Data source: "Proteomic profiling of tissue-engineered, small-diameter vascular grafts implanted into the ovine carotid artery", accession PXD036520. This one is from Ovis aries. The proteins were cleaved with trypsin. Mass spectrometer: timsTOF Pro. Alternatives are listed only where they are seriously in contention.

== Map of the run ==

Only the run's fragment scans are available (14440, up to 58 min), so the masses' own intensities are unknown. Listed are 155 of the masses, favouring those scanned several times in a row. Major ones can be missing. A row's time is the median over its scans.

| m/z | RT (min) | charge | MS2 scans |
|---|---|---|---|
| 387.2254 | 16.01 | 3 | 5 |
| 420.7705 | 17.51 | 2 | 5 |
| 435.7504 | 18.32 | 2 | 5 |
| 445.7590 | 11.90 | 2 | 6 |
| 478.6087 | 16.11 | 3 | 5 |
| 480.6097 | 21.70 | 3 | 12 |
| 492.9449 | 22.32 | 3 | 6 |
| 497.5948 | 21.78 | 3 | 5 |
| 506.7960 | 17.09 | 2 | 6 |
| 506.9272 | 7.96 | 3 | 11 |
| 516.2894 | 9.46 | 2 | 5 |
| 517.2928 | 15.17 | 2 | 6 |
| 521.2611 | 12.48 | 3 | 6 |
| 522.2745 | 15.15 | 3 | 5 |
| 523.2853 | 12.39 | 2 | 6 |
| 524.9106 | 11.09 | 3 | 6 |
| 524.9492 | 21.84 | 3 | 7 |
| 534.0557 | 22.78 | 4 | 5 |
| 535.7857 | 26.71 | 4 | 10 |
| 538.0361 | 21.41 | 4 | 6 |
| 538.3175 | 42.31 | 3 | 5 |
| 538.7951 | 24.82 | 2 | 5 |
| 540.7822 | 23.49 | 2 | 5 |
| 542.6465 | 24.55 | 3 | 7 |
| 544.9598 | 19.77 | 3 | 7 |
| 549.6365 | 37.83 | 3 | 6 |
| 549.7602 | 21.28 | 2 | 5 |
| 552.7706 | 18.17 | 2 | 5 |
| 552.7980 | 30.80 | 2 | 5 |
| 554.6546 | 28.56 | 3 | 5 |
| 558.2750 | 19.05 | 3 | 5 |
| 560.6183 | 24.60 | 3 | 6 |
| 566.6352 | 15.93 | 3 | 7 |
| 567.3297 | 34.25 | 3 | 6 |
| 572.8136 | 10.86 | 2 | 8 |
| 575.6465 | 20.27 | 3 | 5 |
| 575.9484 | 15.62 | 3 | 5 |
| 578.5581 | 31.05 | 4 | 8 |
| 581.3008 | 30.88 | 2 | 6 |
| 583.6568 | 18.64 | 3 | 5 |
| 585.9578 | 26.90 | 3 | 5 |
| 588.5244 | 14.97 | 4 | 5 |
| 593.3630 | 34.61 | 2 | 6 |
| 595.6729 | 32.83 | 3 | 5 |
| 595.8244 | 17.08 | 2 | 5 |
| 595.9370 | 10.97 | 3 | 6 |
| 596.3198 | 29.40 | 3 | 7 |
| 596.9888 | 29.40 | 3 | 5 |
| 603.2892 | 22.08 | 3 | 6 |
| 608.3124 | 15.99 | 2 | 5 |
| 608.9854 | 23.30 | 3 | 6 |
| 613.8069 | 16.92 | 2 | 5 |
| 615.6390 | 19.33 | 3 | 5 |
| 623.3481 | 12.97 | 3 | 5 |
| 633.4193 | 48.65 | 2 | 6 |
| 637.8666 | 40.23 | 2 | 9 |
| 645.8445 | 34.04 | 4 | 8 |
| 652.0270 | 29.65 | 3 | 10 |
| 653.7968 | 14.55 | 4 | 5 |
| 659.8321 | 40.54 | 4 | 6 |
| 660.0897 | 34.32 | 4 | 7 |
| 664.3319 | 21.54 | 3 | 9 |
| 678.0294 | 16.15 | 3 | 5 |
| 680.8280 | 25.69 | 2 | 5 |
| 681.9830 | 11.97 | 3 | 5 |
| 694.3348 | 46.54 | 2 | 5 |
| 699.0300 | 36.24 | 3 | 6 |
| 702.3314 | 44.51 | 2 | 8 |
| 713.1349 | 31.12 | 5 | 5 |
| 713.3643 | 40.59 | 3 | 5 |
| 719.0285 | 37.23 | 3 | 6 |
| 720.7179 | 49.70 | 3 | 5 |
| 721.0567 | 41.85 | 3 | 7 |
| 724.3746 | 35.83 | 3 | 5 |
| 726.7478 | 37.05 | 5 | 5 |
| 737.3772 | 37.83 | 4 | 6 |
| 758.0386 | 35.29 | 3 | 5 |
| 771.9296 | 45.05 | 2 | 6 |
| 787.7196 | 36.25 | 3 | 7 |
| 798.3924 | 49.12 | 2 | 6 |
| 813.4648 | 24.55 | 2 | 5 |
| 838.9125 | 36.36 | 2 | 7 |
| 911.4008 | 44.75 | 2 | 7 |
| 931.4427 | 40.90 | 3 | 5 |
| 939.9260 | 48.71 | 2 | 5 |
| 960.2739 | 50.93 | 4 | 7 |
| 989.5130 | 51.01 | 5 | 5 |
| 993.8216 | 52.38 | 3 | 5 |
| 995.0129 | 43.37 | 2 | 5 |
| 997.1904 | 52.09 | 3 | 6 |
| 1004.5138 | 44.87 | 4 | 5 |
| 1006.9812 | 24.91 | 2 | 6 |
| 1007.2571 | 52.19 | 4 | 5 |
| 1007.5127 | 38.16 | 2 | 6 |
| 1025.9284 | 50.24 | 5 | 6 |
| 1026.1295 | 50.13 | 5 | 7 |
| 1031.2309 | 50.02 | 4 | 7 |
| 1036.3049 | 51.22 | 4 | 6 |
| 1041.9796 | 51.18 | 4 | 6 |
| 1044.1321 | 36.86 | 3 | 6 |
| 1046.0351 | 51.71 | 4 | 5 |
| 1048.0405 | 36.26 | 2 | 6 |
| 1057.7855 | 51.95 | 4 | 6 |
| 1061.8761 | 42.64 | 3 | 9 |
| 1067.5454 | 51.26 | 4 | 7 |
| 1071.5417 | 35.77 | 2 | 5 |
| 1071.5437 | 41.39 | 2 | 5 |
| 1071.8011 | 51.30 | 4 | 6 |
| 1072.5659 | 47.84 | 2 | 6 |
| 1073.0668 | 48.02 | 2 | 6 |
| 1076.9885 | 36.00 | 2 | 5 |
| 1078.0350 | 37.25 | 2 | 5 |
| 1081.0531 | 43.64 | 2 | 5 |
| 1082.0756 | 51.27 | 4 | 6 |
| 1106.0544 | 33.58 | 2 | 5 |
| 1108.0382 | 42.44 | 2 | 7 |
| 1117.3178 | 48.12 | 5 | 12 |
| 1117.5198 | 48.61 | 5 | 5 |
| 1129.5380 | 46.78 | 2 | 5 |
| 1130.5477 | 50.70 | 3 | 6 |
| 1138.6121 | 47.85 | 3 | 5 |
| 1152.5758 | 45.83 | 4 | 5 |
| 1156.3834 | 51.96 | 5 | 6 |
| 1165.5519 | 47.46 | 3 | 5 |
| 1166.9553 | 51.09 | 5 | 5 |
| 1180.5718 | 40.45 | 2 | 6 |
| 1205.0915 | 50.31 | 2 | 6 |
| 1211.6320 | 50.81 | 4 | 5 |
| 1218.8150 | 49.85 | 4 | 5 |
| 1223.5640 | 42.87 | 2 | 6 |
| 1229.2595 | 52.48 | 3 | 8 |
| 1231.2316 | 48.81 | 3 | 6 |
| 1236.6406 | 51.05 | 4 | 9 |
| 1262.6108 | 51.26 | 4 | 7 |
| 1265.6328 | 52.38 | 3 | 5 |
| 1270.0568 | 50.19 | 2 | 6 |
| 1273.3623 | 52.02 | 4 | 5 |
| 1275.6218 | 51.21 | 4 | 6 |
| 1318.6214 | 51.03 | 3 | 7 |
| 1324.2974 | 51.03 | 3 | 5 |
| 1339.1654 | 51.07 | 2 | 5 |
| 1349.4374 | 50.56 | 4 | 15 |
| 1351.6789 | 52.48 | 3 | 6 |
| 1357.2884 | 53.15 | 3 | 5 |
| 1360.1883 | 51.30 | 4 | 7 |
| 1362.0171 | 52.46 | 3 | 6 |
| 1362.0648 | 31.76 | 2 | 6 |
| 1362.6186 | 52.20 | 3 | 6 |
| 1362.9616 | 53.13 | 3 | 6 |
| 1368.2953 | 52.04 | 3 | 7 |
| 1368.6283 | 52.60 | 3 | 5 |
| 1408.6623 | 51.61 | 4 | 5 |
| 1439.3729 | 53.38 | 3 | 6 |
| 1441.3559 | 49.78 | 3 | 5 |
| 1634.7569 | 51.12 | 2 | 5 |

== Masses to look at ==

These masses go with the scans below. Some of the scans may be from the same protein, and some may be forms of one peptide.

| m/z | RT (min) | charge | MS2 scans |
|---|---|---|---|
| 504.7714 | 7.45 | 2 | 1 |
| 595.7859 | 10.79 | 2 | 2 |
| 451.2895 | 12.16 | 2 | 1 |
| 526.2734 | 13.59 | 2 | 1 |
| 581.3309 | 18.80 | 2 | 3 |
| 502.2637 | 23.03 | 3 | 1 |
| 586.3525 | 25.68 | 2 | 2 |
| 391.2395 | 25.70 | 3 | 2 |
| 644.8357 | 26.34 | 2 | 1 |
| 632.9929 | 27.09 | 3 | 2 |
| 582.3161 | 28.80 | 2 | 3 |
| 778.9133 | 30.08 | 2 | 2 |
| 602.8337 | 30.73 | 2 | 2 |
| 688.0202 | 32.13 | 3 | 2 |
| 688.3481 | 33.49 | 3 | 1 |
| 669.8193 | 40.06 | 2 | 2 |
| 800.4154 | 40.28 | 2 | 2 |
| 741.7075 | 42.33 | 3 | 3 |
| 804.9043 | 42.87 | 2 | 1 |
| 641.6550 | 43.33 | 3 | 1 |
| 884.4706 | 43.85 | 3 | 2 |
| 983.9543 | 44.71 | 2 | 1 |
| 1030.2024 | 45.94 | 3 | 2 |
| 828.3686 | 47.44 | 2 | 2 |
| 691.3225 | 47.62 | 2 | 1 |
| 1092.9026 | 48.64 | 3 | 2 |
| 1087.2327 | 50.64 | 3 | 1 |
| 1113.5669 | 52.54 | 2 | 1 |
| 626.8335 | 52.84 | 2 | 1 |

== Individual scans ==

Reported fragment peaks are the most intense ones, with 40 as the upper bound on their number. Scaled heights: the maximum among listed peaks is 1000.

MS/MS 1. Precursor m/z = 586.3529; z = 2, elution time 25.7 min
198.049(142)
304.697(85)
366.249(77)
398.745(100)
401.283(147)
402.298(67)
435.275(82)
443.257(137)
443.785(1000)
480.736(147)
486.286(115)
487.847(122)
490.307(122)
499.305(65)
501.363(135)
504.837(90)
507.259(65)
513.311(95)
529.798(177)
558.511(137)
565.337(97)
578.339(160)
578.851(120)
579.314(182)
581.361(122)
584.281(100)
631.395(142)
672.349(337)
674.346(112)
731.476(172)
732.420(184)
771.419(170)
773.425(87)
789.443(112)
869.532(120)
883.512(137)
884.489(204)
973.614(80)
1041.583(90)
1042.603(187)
Best match: IGDRVMVLIR (confidence 99%)
Interpreted peaks:
401.283 → y3
631.395 → y5
443.785 → y7 2+
672.349 → b6
771.419 → b7
884.489 → b8
499.305 → b9 2+
869.532 → y7-NH3
435.275 → y7-NH3 2+
1041.583 → y9-NH3
486.286 → int(RVMV)

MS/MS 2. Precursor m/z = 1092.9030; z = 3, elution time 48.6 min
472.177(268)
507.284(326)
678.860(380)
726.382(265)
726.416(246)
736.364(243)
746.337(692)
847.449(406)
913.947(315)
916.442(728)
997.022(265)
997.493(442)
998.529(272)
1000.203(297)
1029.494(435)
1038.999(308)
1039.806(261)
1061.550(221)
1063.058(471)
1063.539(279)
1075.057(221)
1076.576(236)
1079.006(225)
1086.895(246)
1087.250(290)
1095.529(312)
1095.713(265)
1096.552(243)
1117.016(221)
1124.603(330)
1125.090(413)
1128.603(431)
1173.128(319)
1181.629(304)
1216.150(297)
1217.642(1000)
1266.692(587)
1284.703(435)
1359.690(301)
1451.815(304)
Best match: QGLYDRLPPLPVTPGMEGAGVVIAVGEGVNDR (confidence 60%); else none of these (confidence 40%)
Interpreted peaks:
746.337 → y7
916.442 → y9
1128.603 → y11
1284.703 → y13
913.947 → y19 2+
1216.150 → y25 2+
997.022 → b19 2+
1075.057 → b21 2+
1124.603 → b22 2+
1266.692 → y13-H2O
1086.895 → parent-H2O 3+
1087.250 → parent-NH3 3+

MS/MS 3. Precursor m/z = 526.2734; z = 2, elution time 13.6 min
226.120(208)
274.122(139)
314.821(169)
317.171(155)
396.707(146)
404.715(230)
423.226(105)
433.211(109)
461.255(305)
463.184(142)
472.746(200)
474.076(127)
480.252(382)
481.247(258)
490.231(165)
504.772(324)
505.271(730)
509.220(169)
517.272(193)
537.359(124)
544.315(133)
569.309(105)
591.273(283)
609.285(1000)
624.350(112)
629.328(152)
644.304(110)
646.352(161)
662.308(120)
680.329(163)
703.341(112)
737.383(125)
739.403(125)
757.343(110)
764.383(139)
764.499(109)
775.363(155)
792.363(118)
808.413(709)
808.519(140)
Best match: [Carbamyl]-SIAKEGFEK (confidence 90%)
Interpreted peaks:
423.226 → y3
480.252 → y4
609.285 → y5
737.383 → y6
808.413 → y7
404.715 → y7 2+
461.255 → y8 2+
629.328 → b6
591.273 → y5-H2O
226.120 → b2-H2O
517.272 → parent-H2O 2+
463.184 → int(EGFE)

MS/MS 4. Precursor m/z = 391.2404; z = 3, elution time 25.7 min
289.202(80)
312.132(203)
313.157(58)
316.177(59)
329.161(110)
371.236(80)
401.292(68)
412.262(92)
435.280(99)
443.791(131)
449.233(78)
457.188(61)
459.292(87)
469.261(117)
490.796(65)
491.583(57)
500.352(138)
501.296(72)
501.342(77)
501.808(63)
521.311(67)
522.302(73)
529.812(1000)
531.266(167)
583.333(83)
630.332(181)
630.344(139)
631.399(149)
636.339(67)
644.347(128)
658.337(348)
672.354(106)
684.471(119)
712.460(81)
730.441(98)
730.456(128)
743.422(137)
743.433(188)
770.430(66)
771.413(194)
The same neutral mass as scan 1, at another charge and at about the same time. The peaks in common include that scan's b6, b7, y3, y5 and y7 2+.
Best match: IGDRVMVLIR (confidence 90%)
Interpreted peaks:
401.292 → y3
500.352 → y4
631.399 → y5
730.456 → y6
443.791 → y7 2+
501.296 → y8 2+
529.812 → y9 2+
672.354 → b6
771.413 → b7
435.280 → y7-NH3 2+
743.422 → a7

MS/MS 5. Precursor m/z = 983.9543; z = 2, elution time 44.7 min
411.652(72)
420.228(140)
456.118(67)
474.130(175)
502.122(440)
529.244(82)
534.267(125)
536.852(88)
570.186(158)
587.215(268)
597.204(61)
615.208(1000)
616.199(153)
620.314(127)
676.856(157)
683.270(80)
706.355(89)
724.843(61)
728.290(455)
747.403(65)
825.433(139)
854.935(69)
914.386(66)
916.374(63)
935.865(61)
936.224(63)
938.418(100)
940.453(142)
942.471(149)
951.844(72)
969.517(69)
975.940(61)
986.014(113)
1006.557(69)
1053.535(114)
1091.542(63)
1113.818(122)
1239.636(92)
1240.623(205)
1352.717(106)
Best match: C[Carbamidomethyl]DEN[Ammonia-loss]ILWLDYKNIC[Carbamidomethyl]K (confidence 65%); else none of these (confidence 35%)
Interpreted peaks:
420.228 → y3
534.267 → y4
825.433 → y6
940.453 → y7
1053.535 → y8
1239.636 → y9
620.314 → y9 2+
1352.717 → y10
676.856 → y10 2+
502.122 → b4
615.208 → b5
728.290 → b6
914.386 → b7
597.204 → b5-H2O
474.130 → a4
587.215 → a5

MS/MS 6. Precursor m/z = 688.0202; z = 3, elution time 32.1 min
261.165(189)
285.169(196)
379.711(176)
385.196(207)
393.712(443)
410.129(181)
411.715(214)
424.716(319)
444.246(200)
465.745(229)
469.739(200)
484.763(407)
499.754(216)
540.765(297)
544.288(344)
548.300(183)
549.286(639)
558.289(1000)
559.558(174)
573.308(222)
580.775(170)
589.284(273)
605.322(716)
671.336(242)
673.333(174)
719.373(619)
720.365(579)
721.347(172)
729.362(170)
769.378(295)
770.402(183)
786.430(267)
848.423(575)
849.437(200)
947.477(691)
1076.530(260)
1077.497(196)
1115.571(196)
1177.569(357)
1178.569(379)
Best match: QKGPDFLVTEVENGGSLGSK (confidence 90%)
Interpreted peaks:
548.300 → y6
605.322 → y7
719.373 → y8
848.423 → y9
424.716 → y9 2+
947.477 → y10
1076.530 → y11
1177.569 → y12
589.284 → y12 2+
673.333 → b6
393.712 → b7 2+
1115.571 → b10
558.289 → b10 2+
729.362 → b13 2+
580.775 → y12-NH3 2+
769.378 → b7-NH3
385.196 → b7-NH3 2+
484.763 → b9-H2O 2+
549.286 → b10-H2O 2+
720.365 → b13-H2O 2+
1178.569 → y12 iso1

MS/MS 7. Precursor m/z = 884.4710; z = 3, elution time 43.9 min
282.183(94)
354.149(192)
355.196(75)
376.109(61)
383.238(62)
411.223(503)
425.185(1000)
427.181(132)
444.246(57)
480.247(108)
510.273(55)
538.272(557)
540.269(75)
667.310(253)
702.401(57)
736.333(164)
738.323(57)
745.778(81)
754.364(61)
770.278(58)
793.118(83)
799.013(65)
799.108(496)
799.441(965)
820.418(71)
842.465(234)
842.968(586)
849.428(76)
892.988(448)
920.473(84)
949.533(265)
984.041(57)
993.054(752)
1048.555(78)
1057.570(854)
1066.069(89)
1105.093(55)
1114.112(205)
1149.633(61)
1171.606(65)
Best match: C[Pyro-carbamidomethyl]IPALESITPANEDQKTGIEIIKK (confidence 40%); else none of these (confidence 60%)
Interpreted peaks:
842.465 → y15 2+
892.988 → y16 2+
949.533 → y17 2+
993.054 → y18 2+
1057.570 → y19 2+
1114.112 → y20 2+
1149.633 → y21 2+
799.108 → y22 3+
354.149 → b3
425.185 → b4
538.272 → b5
667.310 → b6
984.041 → y18-H2O 2+
1048.555 → y19-H2O 2+
1105.093 → y20-H2O 2+
736.333 → b7-H2O
849.428 → b8-H2O
510.273 → a5
282.183 → int(IPA)
411.223 → int(PALE)
799.441 → y22 3+ iso1

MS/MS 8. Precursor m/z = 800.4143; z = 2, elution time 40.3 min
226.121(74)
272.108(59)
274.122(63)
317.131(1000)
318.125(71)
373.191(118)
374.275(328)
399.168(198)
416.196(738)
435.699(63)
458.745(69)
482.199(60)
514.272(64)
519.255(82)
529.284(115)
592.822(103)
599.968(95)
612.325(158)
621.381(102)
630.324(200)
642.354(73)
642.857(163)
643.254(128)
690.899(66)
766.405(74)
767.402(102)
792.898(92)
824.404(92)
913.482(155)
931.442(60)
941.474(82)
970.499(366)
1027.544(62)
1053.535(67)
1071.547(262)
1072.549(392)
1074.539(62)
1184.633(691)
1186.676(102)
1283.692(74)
Best match: [Carbamyl]-C[Carbamidomethyl]LVLTGFGGYDKVK (confidence 85%); else none of these (confidence 15%)
Interpreted peaks:
374.275 → y3
766.405 → y7
913.482 → y8
970.499 → y9
1071.547 → y10
1184.633 → y11
592.822 → y11 2+
1283.692 → y12
642.354 → y12 2+
317.131 → b2
416.196 → b3
529.284 → b4
630.324 → b5
1053.535 → y10-H2O
612.325 → b5-H2O

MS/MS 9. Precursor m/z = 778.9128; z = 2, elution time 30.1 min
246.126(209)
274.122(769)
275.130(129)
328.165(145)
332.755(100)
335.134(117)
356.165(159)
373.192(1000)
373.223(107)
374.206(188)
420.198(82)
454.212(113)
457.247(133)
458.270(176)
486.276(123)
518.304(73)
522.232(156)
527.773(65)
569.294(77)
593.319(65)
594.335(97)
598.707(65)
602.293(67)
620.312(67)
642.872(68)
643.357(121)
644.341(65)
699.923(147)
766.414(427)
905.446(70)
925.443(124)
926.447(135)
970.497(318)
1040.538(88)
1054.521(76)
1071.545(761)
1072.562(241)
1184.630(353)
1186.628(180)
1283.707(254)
Compared with scan 8, this peptide measures about 43.00 Da lighter. Shared peaks include scan 8's y7, y9, y10, y11 and y12. Shifted by that mass: scan 8's b2 to 274.122, b3 to 373.192, b4 to 486.276.
Best match: C[Carbamidomethyl]LVLTGFGGYDKVK (confidence 99%)
Interpreted peaks:
766.414 → y7
457.247 → y8 2+
970.497 → y9
1071.545 → y10
1184.630 → y11
1283.707 → y12
274.122 → b2
373.192 → b3
486.276 → b4
644.341 → b6
905.446 → b9
1054.521 → y10-NH3
527.773 → y10-NH3 2+
246.126 → a2

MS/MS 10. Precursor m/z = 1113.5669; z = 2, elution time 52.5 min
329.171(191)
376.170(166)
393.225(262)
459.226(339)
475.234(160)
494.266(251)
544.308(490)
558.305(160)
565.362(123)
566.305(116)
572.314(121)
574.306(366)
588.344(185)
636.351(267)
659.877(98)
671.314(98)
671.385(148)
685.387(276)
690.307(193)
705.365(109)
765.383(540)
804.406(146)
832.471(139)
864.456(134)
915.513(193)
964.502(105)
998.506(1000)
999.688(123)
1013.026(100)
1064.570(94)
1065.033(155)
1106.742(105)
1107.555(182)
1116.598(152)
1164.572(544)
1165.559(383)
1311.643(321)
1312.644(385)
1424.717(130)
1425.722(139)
Best match: VMPFVDILFGNEVEAATFAR (confidence 99%)
Interpreted peaks:
393.225 → y3
494.266 → y4
636.351 → y6
765.383 → y7
864.456 → y8
1107.555 → y10
1164.572 → y11
1311.643 → y12
1424.717 → y13
998.506 → y18 2+
475.234 → b4
574.306 → b5
915.513 → b8
671.314 → b6-H2O
376.170 → int(MPF)
459.226 → int(PFVD)
1312.644 → y12 iso1
1425.722 → y13 iso1

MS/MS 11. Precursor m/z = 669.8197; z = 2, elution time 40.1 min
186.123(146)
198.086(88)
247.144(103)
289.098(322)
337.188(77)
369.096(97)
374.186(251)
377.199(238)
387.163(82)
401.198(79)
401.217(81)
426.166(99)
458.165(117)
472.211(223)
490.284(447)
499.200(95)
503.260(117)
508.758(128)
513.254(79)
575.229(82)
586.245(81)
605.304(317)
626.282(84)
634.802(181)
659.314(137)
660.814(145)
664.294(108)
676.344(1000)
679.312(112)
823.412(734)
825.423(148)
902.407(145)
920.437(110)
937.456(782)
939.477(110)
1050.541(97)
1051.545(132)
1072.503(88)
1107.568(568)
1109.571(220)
Best match: AC[Carbamidomethyl]GLNFADLMAR (confidence 99%)
Interpreted peaks:
377.199 → y3
490.284 → y4
605.304 → y5
676.344 → y6
823.412 → y7
937.456 → y8
1050.541 → y9
1107.568 → y10
289.098 → b3
659.314 → y6-NH3
920.437 → y8-NH3
499.200 → b5-NH3
660.814 → parent-H2O 2+

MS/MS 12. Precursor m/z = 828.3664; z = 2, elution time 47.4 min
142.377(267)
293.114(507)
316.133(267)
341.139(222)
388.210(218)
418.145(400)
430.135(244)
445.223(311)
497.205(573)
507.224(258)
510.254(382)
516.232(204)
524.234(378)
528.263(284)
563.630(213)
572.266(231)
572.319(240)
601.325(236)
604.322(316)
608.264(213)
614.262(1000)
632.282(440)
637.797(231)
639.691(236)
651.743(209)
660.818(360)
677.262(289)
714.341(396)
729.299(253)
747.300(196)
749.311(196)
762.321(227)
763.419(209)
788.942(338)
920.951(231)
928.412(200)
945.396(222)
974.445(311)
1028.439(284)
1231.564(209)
Best match: AC[Carbamidomethyl]ADTIDPTTLWEY (confidence 90%)
Interpreted peaks:
497.205 → y3
418.145 → b4
632.282 → b6
747.300 → b7
945.396 → b9
293.114 → y2-H2O
614.262 → b6-H2O
729.299 → b7-H2O
1028.439 → b10-H2O

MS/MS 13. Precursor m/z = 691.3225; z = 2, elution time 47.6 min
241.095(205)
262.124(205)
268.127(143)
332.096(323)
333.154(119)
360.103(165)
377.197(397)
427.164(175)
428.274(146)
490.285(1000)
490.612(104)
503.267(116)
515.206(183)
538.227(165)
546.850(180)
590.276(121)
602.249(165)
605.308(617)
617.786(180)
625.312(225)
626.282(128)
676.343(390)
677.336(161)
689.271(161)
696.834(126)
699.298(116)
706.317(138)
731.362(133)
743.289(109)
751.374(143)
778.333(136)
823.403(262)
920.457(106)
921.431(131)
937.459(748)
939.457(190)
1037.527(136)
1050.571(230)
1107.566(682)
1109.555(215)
Against scan 11, the neutral mass is about 43.01 Da heavier. Recurring here: scan 11's y3, y4, y5, y6, y7, y8 and y10. Shifted by that mass: that scan's b3 to 332.096.
Best match: [Carbamyl]-AC[Carbamidomethyl]GLNFADLMAR (confidence 85%); else none of these (confidence 15%)
Interpreted peaks:
377.197 → y3
490.285 → y4
605.308 → y5
676.343 → y6
823.403 → y7
937.459 → y8
1107.566 → y10
332.096 → b3
689.271 → b6-NH3
333.154 → int(NFA)

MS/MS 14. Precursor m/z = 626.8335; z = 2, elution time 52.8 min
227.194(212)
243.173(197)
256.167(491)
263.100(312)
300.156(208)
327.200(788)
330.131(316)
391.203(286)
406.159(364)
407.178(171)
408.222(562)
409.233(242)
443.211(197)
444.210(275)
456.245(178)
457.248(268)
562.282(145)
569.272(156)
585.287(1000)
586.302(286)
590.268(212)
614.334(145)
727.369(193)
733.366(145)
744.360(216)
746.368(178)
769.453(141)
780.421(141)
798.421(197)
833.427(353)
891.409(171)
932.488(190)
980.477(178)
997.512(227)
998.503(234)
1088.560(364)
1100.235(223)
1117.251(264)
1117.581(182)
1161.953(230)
Best match: [Carbamyl]-IVAEEFLKNF (confidence 90%)
Interpreted peaks:
408.222 → y3
997.512 → y8
256.167 → b2
327.200 → b3
456.245 → b4
585.287 → b5
263.100 → y2-NH3
391.203 → y3-NH3
980.477 → y8-NH3
300.156 → int(VAE)
330.131 → int(AEE)
406.159 → int(EEF)

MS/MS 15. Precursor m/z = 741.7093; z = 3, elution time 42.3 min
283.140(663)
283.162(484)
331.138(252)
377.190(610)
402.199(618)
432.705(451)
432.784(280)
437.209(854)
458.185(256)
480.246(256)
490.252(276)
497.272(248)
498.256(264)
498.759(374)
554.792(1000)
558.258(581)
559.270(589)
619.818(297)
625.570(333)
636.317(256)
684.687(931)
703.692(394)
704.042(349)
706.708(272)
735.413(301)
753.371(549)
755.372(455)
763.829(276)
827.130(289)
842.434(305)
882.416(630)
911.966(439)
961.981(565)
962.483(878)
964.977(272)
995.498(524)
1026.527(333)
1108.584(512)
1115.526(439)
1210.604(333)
Best match: DGKTLNDELEIIEGMKFDR (confidence 90%)
Interpreted peaks:
437.209 → y3
283.162 → y4 2+
753.371 → y6
377.190 → y6 2+
882.416 → y7
995.498 → y8
498.256 → y8 2+
1108.584 → y9
554.792 → y9 2+
961.981 → y16 2+
402.199 → b4
1115.526 → b10
558.258 → b10 2+
432.705 → y7-H2O 2+
283.140 → b3-H2O
497.272 → b5-H2O
1210.604 → b11-H2O
755.372 → b14-H2O 2+
962.483 → y16 2+ iso1

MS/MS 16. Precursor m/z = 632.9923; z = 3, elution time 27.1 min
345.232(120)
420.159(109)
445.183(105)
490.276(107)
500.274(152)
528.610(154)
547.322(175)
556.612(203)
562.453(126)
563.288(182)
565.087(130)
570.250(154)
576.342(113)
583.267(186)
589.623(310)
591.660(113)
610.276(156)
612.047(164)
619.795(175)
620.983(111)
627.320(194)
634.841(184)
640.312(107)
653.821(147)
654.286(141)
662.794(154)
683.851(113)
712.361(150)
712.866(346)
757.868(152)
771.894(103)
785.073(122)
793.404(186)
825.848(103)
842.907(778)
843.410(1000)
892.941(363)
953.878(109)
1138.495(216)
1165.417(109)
Best match: IVTC[Carbamidomethyl]GTDRNAYVWTLK (confidence 90%)
Interpreted peaks:
547.322 → y4
683.851 → y11 2+
712.361 → y12 2+
842.907 → y14 2+
627.320 → parent-NH3 3+
843.410 → y14 2+ iso1

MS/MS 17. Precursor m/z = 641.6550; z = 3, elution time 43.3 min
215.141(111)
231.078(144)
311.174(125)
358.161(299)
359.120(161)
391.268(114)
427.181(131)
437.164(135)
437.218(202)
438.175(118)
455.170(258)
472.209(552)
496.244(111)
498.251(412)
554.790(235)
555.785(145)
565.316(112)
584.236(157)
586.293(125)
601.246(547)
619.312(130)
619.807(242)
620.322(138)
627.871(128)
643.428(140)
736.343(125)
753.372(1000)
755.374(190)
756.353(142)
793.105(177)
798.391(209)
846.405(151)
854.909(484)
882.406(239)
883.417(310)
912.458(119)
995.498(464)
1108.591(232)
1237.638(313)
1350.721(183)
Against scan 15, this peptide measures about 300.16 Da lighter. Recurring here: scan 15's y3, y6, y7, y8, y8 2+, y9 and y9 2+.
Best match: TLNDELEIIEGMKFDR (confidence 99%)
Interpreted peaks:
437.218 → y3
565.316 → y4
753.372 → y6
882.406 → y7
995.498 → y8
498.251 → y8 2+
1108.591 → y9
554.790 → y9 2+
1237.638 → y10
619.312 → y10 2+
1350.721 → y11
854.909 → y14 2+
215.141 → b2
736.343 → y6-NH3
846.405 → y14-NH3 2+
311.174 → b3-H2O
427.181 → b4-NH3
358.161 → int(DEL)
359.120 → int(NDE)

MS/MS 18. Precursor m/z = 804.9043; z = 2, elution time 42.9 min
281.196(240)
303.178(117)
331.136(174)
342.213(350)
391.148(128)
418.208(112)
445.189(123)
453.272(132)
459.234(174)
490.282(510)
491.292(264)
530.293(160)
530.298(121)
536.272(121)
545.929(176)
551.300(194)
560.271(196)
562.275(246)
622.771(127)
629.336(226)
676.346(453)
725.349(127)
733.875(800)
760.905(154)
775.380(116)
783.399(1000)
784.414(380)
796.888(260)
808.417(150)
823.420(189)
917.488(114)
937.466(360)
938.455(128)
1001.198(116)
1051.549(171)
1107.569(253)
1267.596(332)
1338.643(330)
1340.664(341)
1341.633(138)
Compared with scan 13, the neutral mass is about 227.16 Da heavier. The peaks in common include scan 13's y4, y6, y7, y8 and y10.
Best match: [Carbamyl]-VKAC[Carbamidomethyl]GLNFADLMAR (confidence 85%); else none of these (confidence 15%)
Interpreted peaks:
490.282 → y4
676.346 → y6
823.420 → y7
937.466 → y8
1107.569 → y10
1267.596 → y11
1338.643 → y12
733.875 → y13 2+
342.213 → b3
560.271 → b10 2+
725.349 → y13-NH3 2+
445.189 → int(C[Carbamidomethyl]GLN)

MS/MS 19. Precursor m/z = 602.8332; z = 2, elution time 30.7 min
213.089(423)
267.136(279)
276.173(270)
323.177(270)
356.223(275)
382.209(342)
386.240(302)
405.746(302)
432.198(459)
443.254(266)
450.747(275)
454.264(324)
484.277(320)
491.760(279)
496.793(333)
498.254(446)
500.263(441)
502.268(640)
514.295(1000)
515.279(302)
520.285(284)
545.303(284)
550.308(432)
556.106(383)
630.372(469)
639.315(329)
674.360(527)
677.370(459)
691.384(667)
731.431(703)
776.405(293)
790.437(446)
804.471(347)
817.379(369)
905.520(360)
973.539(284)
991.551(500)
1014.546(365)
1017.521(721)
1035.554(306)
Best match: AVETLK[Carbamyl]EMIK (confidence 40%); else none of these (confidence 60%)
Interpreted peaks:
520.285 → y4
691.384 → y5
804.471 → y6
905.520 → y7
514.295 → b5
674.360 → y5-NH3
432.198 → int(K[Carbamyl]EM)
443.254 → int(VETL)

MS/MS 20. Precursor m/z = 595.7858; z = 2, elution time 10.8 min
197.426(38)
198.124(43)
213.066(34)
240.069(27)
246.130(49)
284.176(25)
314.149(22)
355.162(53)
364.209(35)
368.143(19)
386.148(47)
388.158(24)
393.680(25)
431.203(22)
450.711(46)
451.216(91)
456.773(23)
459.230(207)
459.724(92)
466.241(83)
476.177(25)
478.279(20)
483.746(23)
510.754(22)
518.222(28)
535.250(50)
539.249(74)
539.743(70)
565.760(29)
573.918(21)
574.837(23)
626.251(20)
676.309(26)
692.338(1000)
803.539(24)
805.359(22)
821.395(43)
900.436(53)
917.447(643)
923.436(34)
Best match: IC[Carbamidomethyl]PQPEQYR (confidence 98%)
Interpreted peaks:
466.241 → y3
692.338 → y5
917.447 → y7
459.230 → y7 2+
539.249 → y8 2+
900.436 → y7-NH3
450.711 → y7-NH3 2+
246.130 → a2
355.162 → int(QPE)
386.148 → int(C[Carbamidomethyl]PQ)

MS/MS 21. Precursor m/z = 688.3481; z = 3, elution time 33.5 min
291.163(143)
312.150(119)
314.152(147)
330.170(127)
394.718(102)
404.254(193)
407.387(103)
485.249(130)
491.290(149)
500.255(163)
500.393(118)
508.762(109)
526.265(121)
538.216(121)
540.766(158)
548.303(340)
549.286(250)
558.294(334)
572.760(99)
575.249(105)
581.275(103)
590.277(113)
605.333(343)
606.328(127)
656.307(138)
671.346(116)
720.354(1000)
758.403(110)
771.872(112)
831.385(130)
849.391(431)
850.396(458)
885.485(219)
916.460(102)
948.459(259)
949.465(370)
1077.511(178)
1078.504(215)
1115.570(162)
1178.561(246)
Relative to scan 6, the neutral mass is about 0.98 Da heavier. The peaks in common include scan 6's b10, b10 2+, y6 and y7. Moved by the same mass: that scan's y8 to 720.354, y9 to 849.391, y10 to 948.459, y11 to 1077.511, y12 to 1178.561.
Best match: QKGPDFLVTEVEN[Deamidated]GGSLGSK (confidence 99%)
Interpreted peaks:
291.163 → y3
404.254 → y4
491.290 → y5
548.303 → y6
605.333 → y7
720.354 → y8
849.391 → y9
948.459 → y10
1077.511 → y11
1178.561 → y12
526.265 → b5
885.485 → b8
1115.570 → b10
558.294 → b10 2+
831.385 → y9-H2O
581.275 → y12-NH3 2+
656.307 → b6-NH3
485.249 → b9-NH3 2+
549.286 → b10-H2O 2+
330.170 → int(VTE)
850.396 → y9 iso1

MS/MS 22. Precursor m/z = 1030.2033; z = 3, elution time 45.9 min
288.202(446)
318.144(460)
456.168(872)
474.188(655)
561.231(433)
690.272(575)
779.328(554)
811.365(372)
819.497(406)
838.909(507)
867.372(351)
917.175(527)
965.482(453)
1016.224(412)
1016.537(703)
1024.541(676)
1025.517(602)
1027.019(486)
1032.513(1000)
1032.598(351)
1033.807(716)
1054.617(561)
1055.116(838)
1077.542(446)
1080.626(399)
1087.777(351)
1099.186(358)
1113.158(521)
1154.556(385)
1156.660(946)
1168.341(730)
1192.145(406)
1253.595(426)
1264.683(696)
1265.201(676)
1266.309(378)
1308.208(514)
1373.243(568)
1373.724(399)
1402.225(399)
Best match: [Carbamyl]-EATESFASDPILYRPVAVALDTKGPEIR (confidence 40%); else none of these (confidence 60%)
Interpreted peaks:
288.202 → y2
1054.617 → y19 2+
1264.683 → y23 2+
1308.208 → y24 2+
474.188 → b4
779.328 → b7
456.168 → b4-H2O
690.272 → b6-H2O
1024.541 → parent-NH3 3+
1055.116 → y19 2+ iso1

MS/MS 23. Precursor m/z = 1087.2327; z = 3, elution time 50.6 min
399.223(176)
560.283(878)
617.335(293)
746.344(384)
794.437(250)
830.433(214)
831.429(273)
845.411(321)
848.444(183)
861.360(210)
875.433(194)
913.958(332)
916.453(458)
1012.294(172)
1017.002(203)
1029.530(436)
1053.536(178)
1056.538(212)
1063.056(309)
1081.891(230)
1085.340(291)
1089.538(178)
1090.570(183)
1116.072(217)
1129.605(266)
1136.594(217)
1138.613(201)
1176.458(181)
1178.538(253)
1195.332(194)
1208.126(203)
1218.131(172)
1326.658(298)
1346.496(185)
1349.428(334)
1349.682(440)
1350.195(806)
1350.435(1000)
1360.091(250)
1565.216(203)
Best match: [Gln->pyro-Glu]-QGLYDRLPPLPVTPGMEGAGVVIAVGEGVNDR (confidence 90%)
Interpreted peaks:
560.283 → y5
746.344 → y7
845.411 → y8
916.453 → y9
1029.530 → y10
913.958 → y19 2+
1136.594 → b10
617.335 → b11 2+
794.437 → b15 2+
1017.002 → b20 2+
1116.072 → b22 2+
1208.126 → b24 2+
1053.536 → y22-H2O 2+

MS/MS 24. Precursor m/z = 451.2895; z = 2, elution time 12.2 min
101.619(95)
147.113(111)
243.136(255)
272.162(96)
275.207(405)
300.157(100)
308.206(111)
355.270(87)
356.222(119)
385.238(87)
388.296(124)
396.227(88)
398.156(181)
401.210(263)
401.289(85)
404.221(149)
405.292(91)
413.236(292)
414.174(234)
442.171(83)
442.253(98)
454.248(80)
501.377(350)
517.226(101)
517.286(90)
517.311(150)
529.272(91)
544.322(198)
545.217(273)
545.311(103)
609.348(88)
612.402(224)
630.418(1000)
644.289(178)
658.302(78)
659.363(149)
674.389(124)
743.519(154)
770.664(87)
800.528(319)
Best match: TGIEIIKK (confidence 98%)
Interpreted peaks:
147.113 → y1
275.207 → y2
388.296 → y3
501.377 → y4
630.418 → y5
800.528 → y7
272.162 → b3
401.210 → b4
612.402 → y5-H2O
243.136 → int(IE)
300.157 → int(GIE)
355.270 → int(IIK)
356.222 → int(IEI)

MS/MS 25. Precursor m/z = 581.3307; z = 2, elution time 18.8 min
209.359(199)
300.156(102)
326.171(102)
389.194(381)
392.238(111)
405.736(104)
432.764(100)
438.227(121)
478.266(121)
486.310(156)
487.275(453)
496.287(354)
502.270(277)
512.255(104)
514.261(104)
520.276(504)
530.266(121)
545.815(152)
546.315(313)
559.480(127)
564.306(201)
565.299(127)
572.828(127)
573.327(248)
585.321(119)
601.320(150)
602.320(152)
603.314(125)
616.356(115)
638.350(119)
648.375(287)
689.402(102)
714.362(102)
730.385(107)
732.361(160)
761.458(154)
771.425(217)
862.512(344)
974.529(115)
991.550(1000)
Best match: AVETLKEMIK (confidence 99%)
Interpreted peaks:
520.276 → y4
648.375 → y5
761.458 → y6
862.512 → y7
991.550 → y8
496.287 → y8 2+
545.815 → y9 2+
300.156 → b3
771.425 → b7
502.270 → y4-H2O
974.529 → y8-NH3
487.275 → y8-H2O 2+
572.828 → parent-NH3 2+

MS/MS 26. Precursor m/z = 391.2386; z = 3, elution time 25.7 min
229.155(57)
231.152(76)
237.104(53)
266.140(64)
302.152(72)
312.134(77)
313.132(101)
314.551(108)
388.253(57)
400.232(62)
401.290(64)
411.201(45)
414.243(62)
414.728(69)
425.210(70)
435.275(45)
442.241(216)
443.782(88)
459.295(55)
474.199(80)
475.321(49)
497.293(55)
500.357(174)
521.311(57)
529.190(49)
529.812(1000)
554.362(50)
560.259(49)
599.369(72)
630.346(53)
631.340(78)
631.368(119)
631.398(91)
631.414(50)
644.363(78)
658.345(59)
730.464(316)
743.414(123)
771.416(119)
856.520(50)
Same neutral mass as scan 1, in a different charge state and at about the same time. The peaks in common include that scan's b7, y3, y5 and y7 2+.
Best match: IGDRVMVLIR (confidence 99%)
Interpreted peaks:
401.290 → y3
500.357 → y4
631.398 → y5
730.464 → y6
443.782 → y7 2+
529.812 → y9 2+
442.241 → b4
771.416 → b7
435.275 → y7-NH3 2+
425.210 → b4-NH3
414.243 → a4

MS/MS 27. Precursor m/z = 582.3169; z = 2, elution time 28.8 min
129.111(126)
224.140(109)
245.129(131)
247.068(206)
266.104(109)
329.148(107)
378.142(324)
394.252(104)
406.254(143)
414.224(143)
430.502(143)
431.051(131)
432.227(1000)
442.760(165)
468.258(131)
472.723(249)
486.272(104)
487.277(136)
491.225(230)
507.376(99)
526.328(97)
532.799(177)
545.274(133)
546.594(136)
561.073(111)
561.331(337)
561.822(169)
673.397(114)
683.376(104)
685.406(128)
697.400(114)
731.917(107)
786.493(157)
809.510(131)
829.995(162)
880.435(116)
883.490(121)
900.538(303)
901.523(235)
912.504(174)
Best match: [Carbamyl]-GYNLLKPMGK (confidence 40%); else none of these (confidence 60%)
Interpreted peaks:
432.227 → y4
673.397 → y6
786.493 → y7
900.538 → y8
378.142 → b3
491.225 → b4

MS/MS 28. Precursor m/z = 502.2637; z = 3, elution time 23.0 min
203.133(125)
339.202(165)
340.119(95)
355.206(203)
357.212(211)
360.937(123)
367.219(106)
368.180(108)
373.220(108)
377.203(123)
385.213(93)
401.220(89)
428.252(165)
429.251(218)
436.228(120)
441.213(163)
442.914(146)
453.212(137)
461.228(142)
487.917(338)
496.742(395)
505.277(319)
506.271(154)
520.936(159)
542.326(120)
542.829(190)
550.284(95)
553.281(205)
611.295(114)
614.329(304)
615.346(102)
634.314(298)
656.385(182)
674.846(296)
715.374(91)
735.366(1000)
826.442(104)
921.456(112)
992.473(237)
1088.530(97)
Best match: SAQILASALAEM[Oxidation]QR (confidence 60%); else none of these (confidence 40%)
Interpreted peaks:
921.456 → y8
461.228 → y8 2+
992.473 → y9
496.742 → y9 2+
553.281 → y10 2+
1088.530 → y10-NH3

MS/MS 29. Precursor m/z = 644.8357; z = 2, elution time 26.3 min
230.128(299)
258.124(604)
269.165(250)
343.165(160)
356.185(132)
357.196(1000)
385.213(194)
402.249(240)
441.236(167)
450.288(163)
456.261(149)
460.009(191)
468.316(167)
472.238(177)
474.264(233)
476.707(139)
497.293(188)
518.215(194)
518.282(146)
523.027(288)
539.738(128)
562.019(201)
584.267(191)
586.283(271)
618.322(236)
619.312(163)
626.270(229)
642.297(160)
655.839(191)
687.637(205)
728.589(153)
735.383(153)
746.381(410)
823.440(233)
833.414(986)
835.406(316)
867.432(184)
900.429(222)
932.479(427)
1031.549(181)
Best match: WAVVSGATDGIGR (confidence 99%)
Interpreted peaks:
402.249 → y4
618.322 → y6
746.381 → y8
833.414 → y9
932.479 → y10
1031.549 → y11
258.124 → b2
357.196 → b3
456.261 → b4
230.128 → a2
343.165 → int(DGIG)

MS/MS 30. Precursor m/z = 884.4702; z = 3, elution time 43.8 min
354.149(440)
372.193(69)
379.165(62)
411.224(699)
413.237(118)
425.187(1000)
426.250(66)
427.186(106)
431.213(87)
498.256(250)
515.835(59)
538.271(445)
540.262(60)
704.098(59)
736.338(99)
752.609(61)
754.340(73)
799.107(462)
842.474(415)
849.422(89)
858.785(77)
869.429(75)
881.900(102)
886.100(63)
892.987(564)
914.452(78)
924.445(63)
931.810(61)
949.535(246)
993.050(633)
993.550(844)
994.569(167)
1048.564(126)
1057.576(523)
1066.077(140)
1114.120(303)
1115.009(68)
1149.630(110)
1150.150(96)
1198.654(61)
Best match: C[Pyro-carbamidomethyl]IPALESITPANEDQKTGIEIIKK (confidence 40%); else none of these (confidence 60%)
Interpreted peaks:
842.474 → y15 2+
892.987 → y16 2+
949.535 → y17 2+
993.050 → y18 2+
1057.576 → y19 2+
1114.120 → y20 2+
1149.630 → y21 2+
799.107 → y22 3+
354.149 → b3
425.187 → b4
538.271 → b5
754.340 → b7
1048.564 → y19-H2O 2+
736.338 → b7-H2O
849.422 → b8-H2O
411.224 → int(PALE)
413.237 → int(GIEI)
431.213 → int(ESIT)
498.256 → int(PALES)
993.550 → y18 2+ iso1

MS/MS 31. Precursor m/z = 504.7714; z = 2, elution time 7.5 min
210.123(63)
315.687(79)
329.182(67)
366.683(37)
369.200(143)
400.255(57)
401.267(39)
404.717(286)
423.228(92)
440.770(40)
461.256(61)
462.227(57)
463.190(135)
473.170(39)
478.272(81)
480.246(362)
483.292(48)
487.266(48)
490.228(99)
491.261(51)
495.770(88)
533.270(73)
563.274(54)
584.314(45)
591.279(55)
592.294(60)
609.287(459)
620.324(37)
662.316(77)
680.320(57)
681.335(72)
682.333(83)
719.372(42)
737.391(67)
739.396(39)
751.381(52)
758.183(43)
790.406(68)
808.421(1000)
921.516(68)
Relative to scan 3, the neutral mass is about 43.00 Da lighter. Recurring here: that scan's y3, y4, y5, y6, y7, y7 2+ and y8 2+.
Best match: SIAKEGFEK (confidence 99%)
Interpreted peaks:
423.228 → y3
480.246 → y4
609.287 → y5
737.391 → y6
369.200 → y6 2+
808.421 → y7
404.717 → y7 2+
921.516 → y8
461.256 → y8 2+
400.255 → b4
462.227 → y4-H2O
591.279 → y5-H2O
719.372 → y6-H2O
790.406 → y7-H2O
495.770 → parent-H2O 2+
329.182 → int(AKE)

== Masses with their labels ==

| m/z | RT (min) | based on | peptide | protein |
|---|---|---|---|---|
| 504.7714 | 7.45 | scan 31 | SIAKEGFEK | HSPD1 |
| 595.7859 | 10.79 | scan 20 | IC[Carbamidomethyl]PQPEQYR | Alpha-2-macroglobulin (A0A836D4P6) |
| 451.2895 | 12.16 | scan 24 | TGIEIIKK | HSPD1 |
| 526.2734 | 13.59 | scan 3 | [Carbamyl]-SIAKEGFEK | HSPD1 |
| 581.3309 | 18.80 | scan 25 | AVETLKEMIK | PKM |
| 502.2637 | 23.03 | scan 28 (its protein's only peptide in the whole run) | SAQILASALAEM[Oxidation]QR (uncertain) | Membrane-type matrix metalloproteinase 1 (A0A6P7ERB7), if the peptide is right (rests on one peptide) |
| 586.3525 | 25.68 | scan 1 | IGDRVMVLIR | Synaptic vesicle membrane protein VAT-1 homolog (A0A6P7EIR5) |
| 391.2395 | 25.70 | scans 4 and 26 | IGDRVMVLIR | Synaptic vesicle membrane protein VAT-1 homolog (A0A6P7EIR5) |
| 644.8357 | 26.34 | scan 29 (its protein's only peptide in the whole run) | WAVVSGATDGIGR | HSDL1 (rests on one peptide) |
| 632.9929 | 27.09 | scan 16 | IVTC[Carbamidomethyl]GTDRNAYVWTLK | Actin-related protein 2/3 complex subunit (A0A6P3YP95) |
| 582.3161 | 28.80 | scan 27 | [Carbamyl]-GYNLLKPMGK (only a guess) | Synaptic vesicle membrane protein VAT-1 homolog (A0A6P7EIR5), if the peptide is right |
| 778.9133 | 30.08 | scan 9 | C[Carbamidomethyl]LVLTGFGGYDKVK | Synaptic vesicle membrane protein VAT-1 homolog (A0A6P7EIR5) |
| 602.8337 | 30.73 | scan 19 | AVETLK[Carbamyl]EMIK (only a guess) | PKM, if the peptide is right |
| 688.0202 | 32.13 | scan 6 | QKGPDFLVTEVENGGSLGSK | PKM |
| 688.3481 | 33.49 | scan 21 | QKGPDFLVTEVEN[Deamidated]GGSLGSK | PKM |
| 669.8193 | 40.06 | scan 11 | AC[Carbamidomethyl]GLNFADLMAR | Synaptic vesicle membrane protein VAT-1 homolog (A0A6P7EIR5) |
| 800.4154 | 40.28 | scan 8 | [Carbamyl]-C[Carbamidomethyl]LVLTGFGGYDKVK | Synaptic vesicle membrane protein VAT-1 homolog (A0A6P7EIR5) |
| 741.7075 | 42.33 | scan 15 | DGKTLNDELEIIEGMKFDR | HSPD1 |
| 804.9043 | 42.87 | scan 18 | [Carbamyl]-VKAC[Carbamidomethyl]GLNFADLMAR | Synaptic vesicle membrane protein VAT-1 homolog (A0A6P7EIR5) |
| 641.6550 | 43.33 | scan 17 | TLNDELEIIEGMKFDR | HSPD1 |
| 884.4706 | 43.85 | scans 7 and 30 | C[Pyro-carbamidomethyl]IPALESITPANEDQKTGIEIIKK (only a guess) | HSPD1, if the peptide is right |
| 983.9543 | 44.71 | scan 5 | C[Carbamidomethyl]DEN[Ammonia-loss]ILWLDYKNIC[Carbamidomethyl]K (uncertain) | PKM, if the peptide is right |
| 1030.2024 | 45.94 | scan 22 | [Carbamyl]-EATESFASDPILYRPVAVALDTKGPEIR (only a guess) | PKM, if the peptide is right |
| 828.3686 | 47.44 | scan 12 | AC[Carbamidomethyl]ADTIDPTTLWEY | Fascin (A0A6P7DHG0) |
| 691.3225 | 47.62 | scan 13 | [Carbamyl]-AC[Carbamidomethyl]GLNFADLMAR | Synaptic vesicle membrane protein VAT-1 homolog (A0A6P7EIR5) |
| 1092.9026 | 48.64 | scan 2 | QGLYDRLPPLPVTPGMEGAGVVIAVGEGVNDR (uncertain) | Synaptic vesicle membrane protein VAT-1 homolog (A0A6P7EIR5), if the peptide is right |
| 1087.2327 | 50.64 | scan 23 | [Gln->pyro-Glu]-QGLYDRLPPLPVTPGMEGAGVVIAVGEGVNDR | Synaptic vesicle membrane protein VAT-1 homolog (A0A6P7EIR5) |
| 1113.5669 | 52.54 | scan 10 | VMPFVDILFGNEVEAATFAR | ADK |
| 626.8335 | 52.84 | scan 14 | [Carbamyl]-IVAEEFLKNF | ARPC4 |

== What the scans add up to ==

- Scans 1, 4, 8, 9, 11, 13, 18, 23 and 26: 5 peptides of Synaptic vesicle membrane protein VAT-1 homolog (JEQ12_002706, A0A6P7EIR5). These scans cover residues 59-72, 92-137 and 139-148 of its 402 residues. Scans 2 and 27 may belong here too.
- Scans 3, 15, 17, 24 and 31: 4 peptides of Uncharacterized protein (HSPD1, A0AC11EH15). These scans cover residues 185-193, 266-284 and 526-533 of its 625 residues. Scans 7 and 30 may belong here too.
- Scans 6, 21 and 25: 2 peptides of Pyruvate kinase M1/2 (PKM, A0AC11ATU8). These scans cover residues 57-66 and 187-206 of its 531 residues. Scans 5, 19 and 22 may belong here too.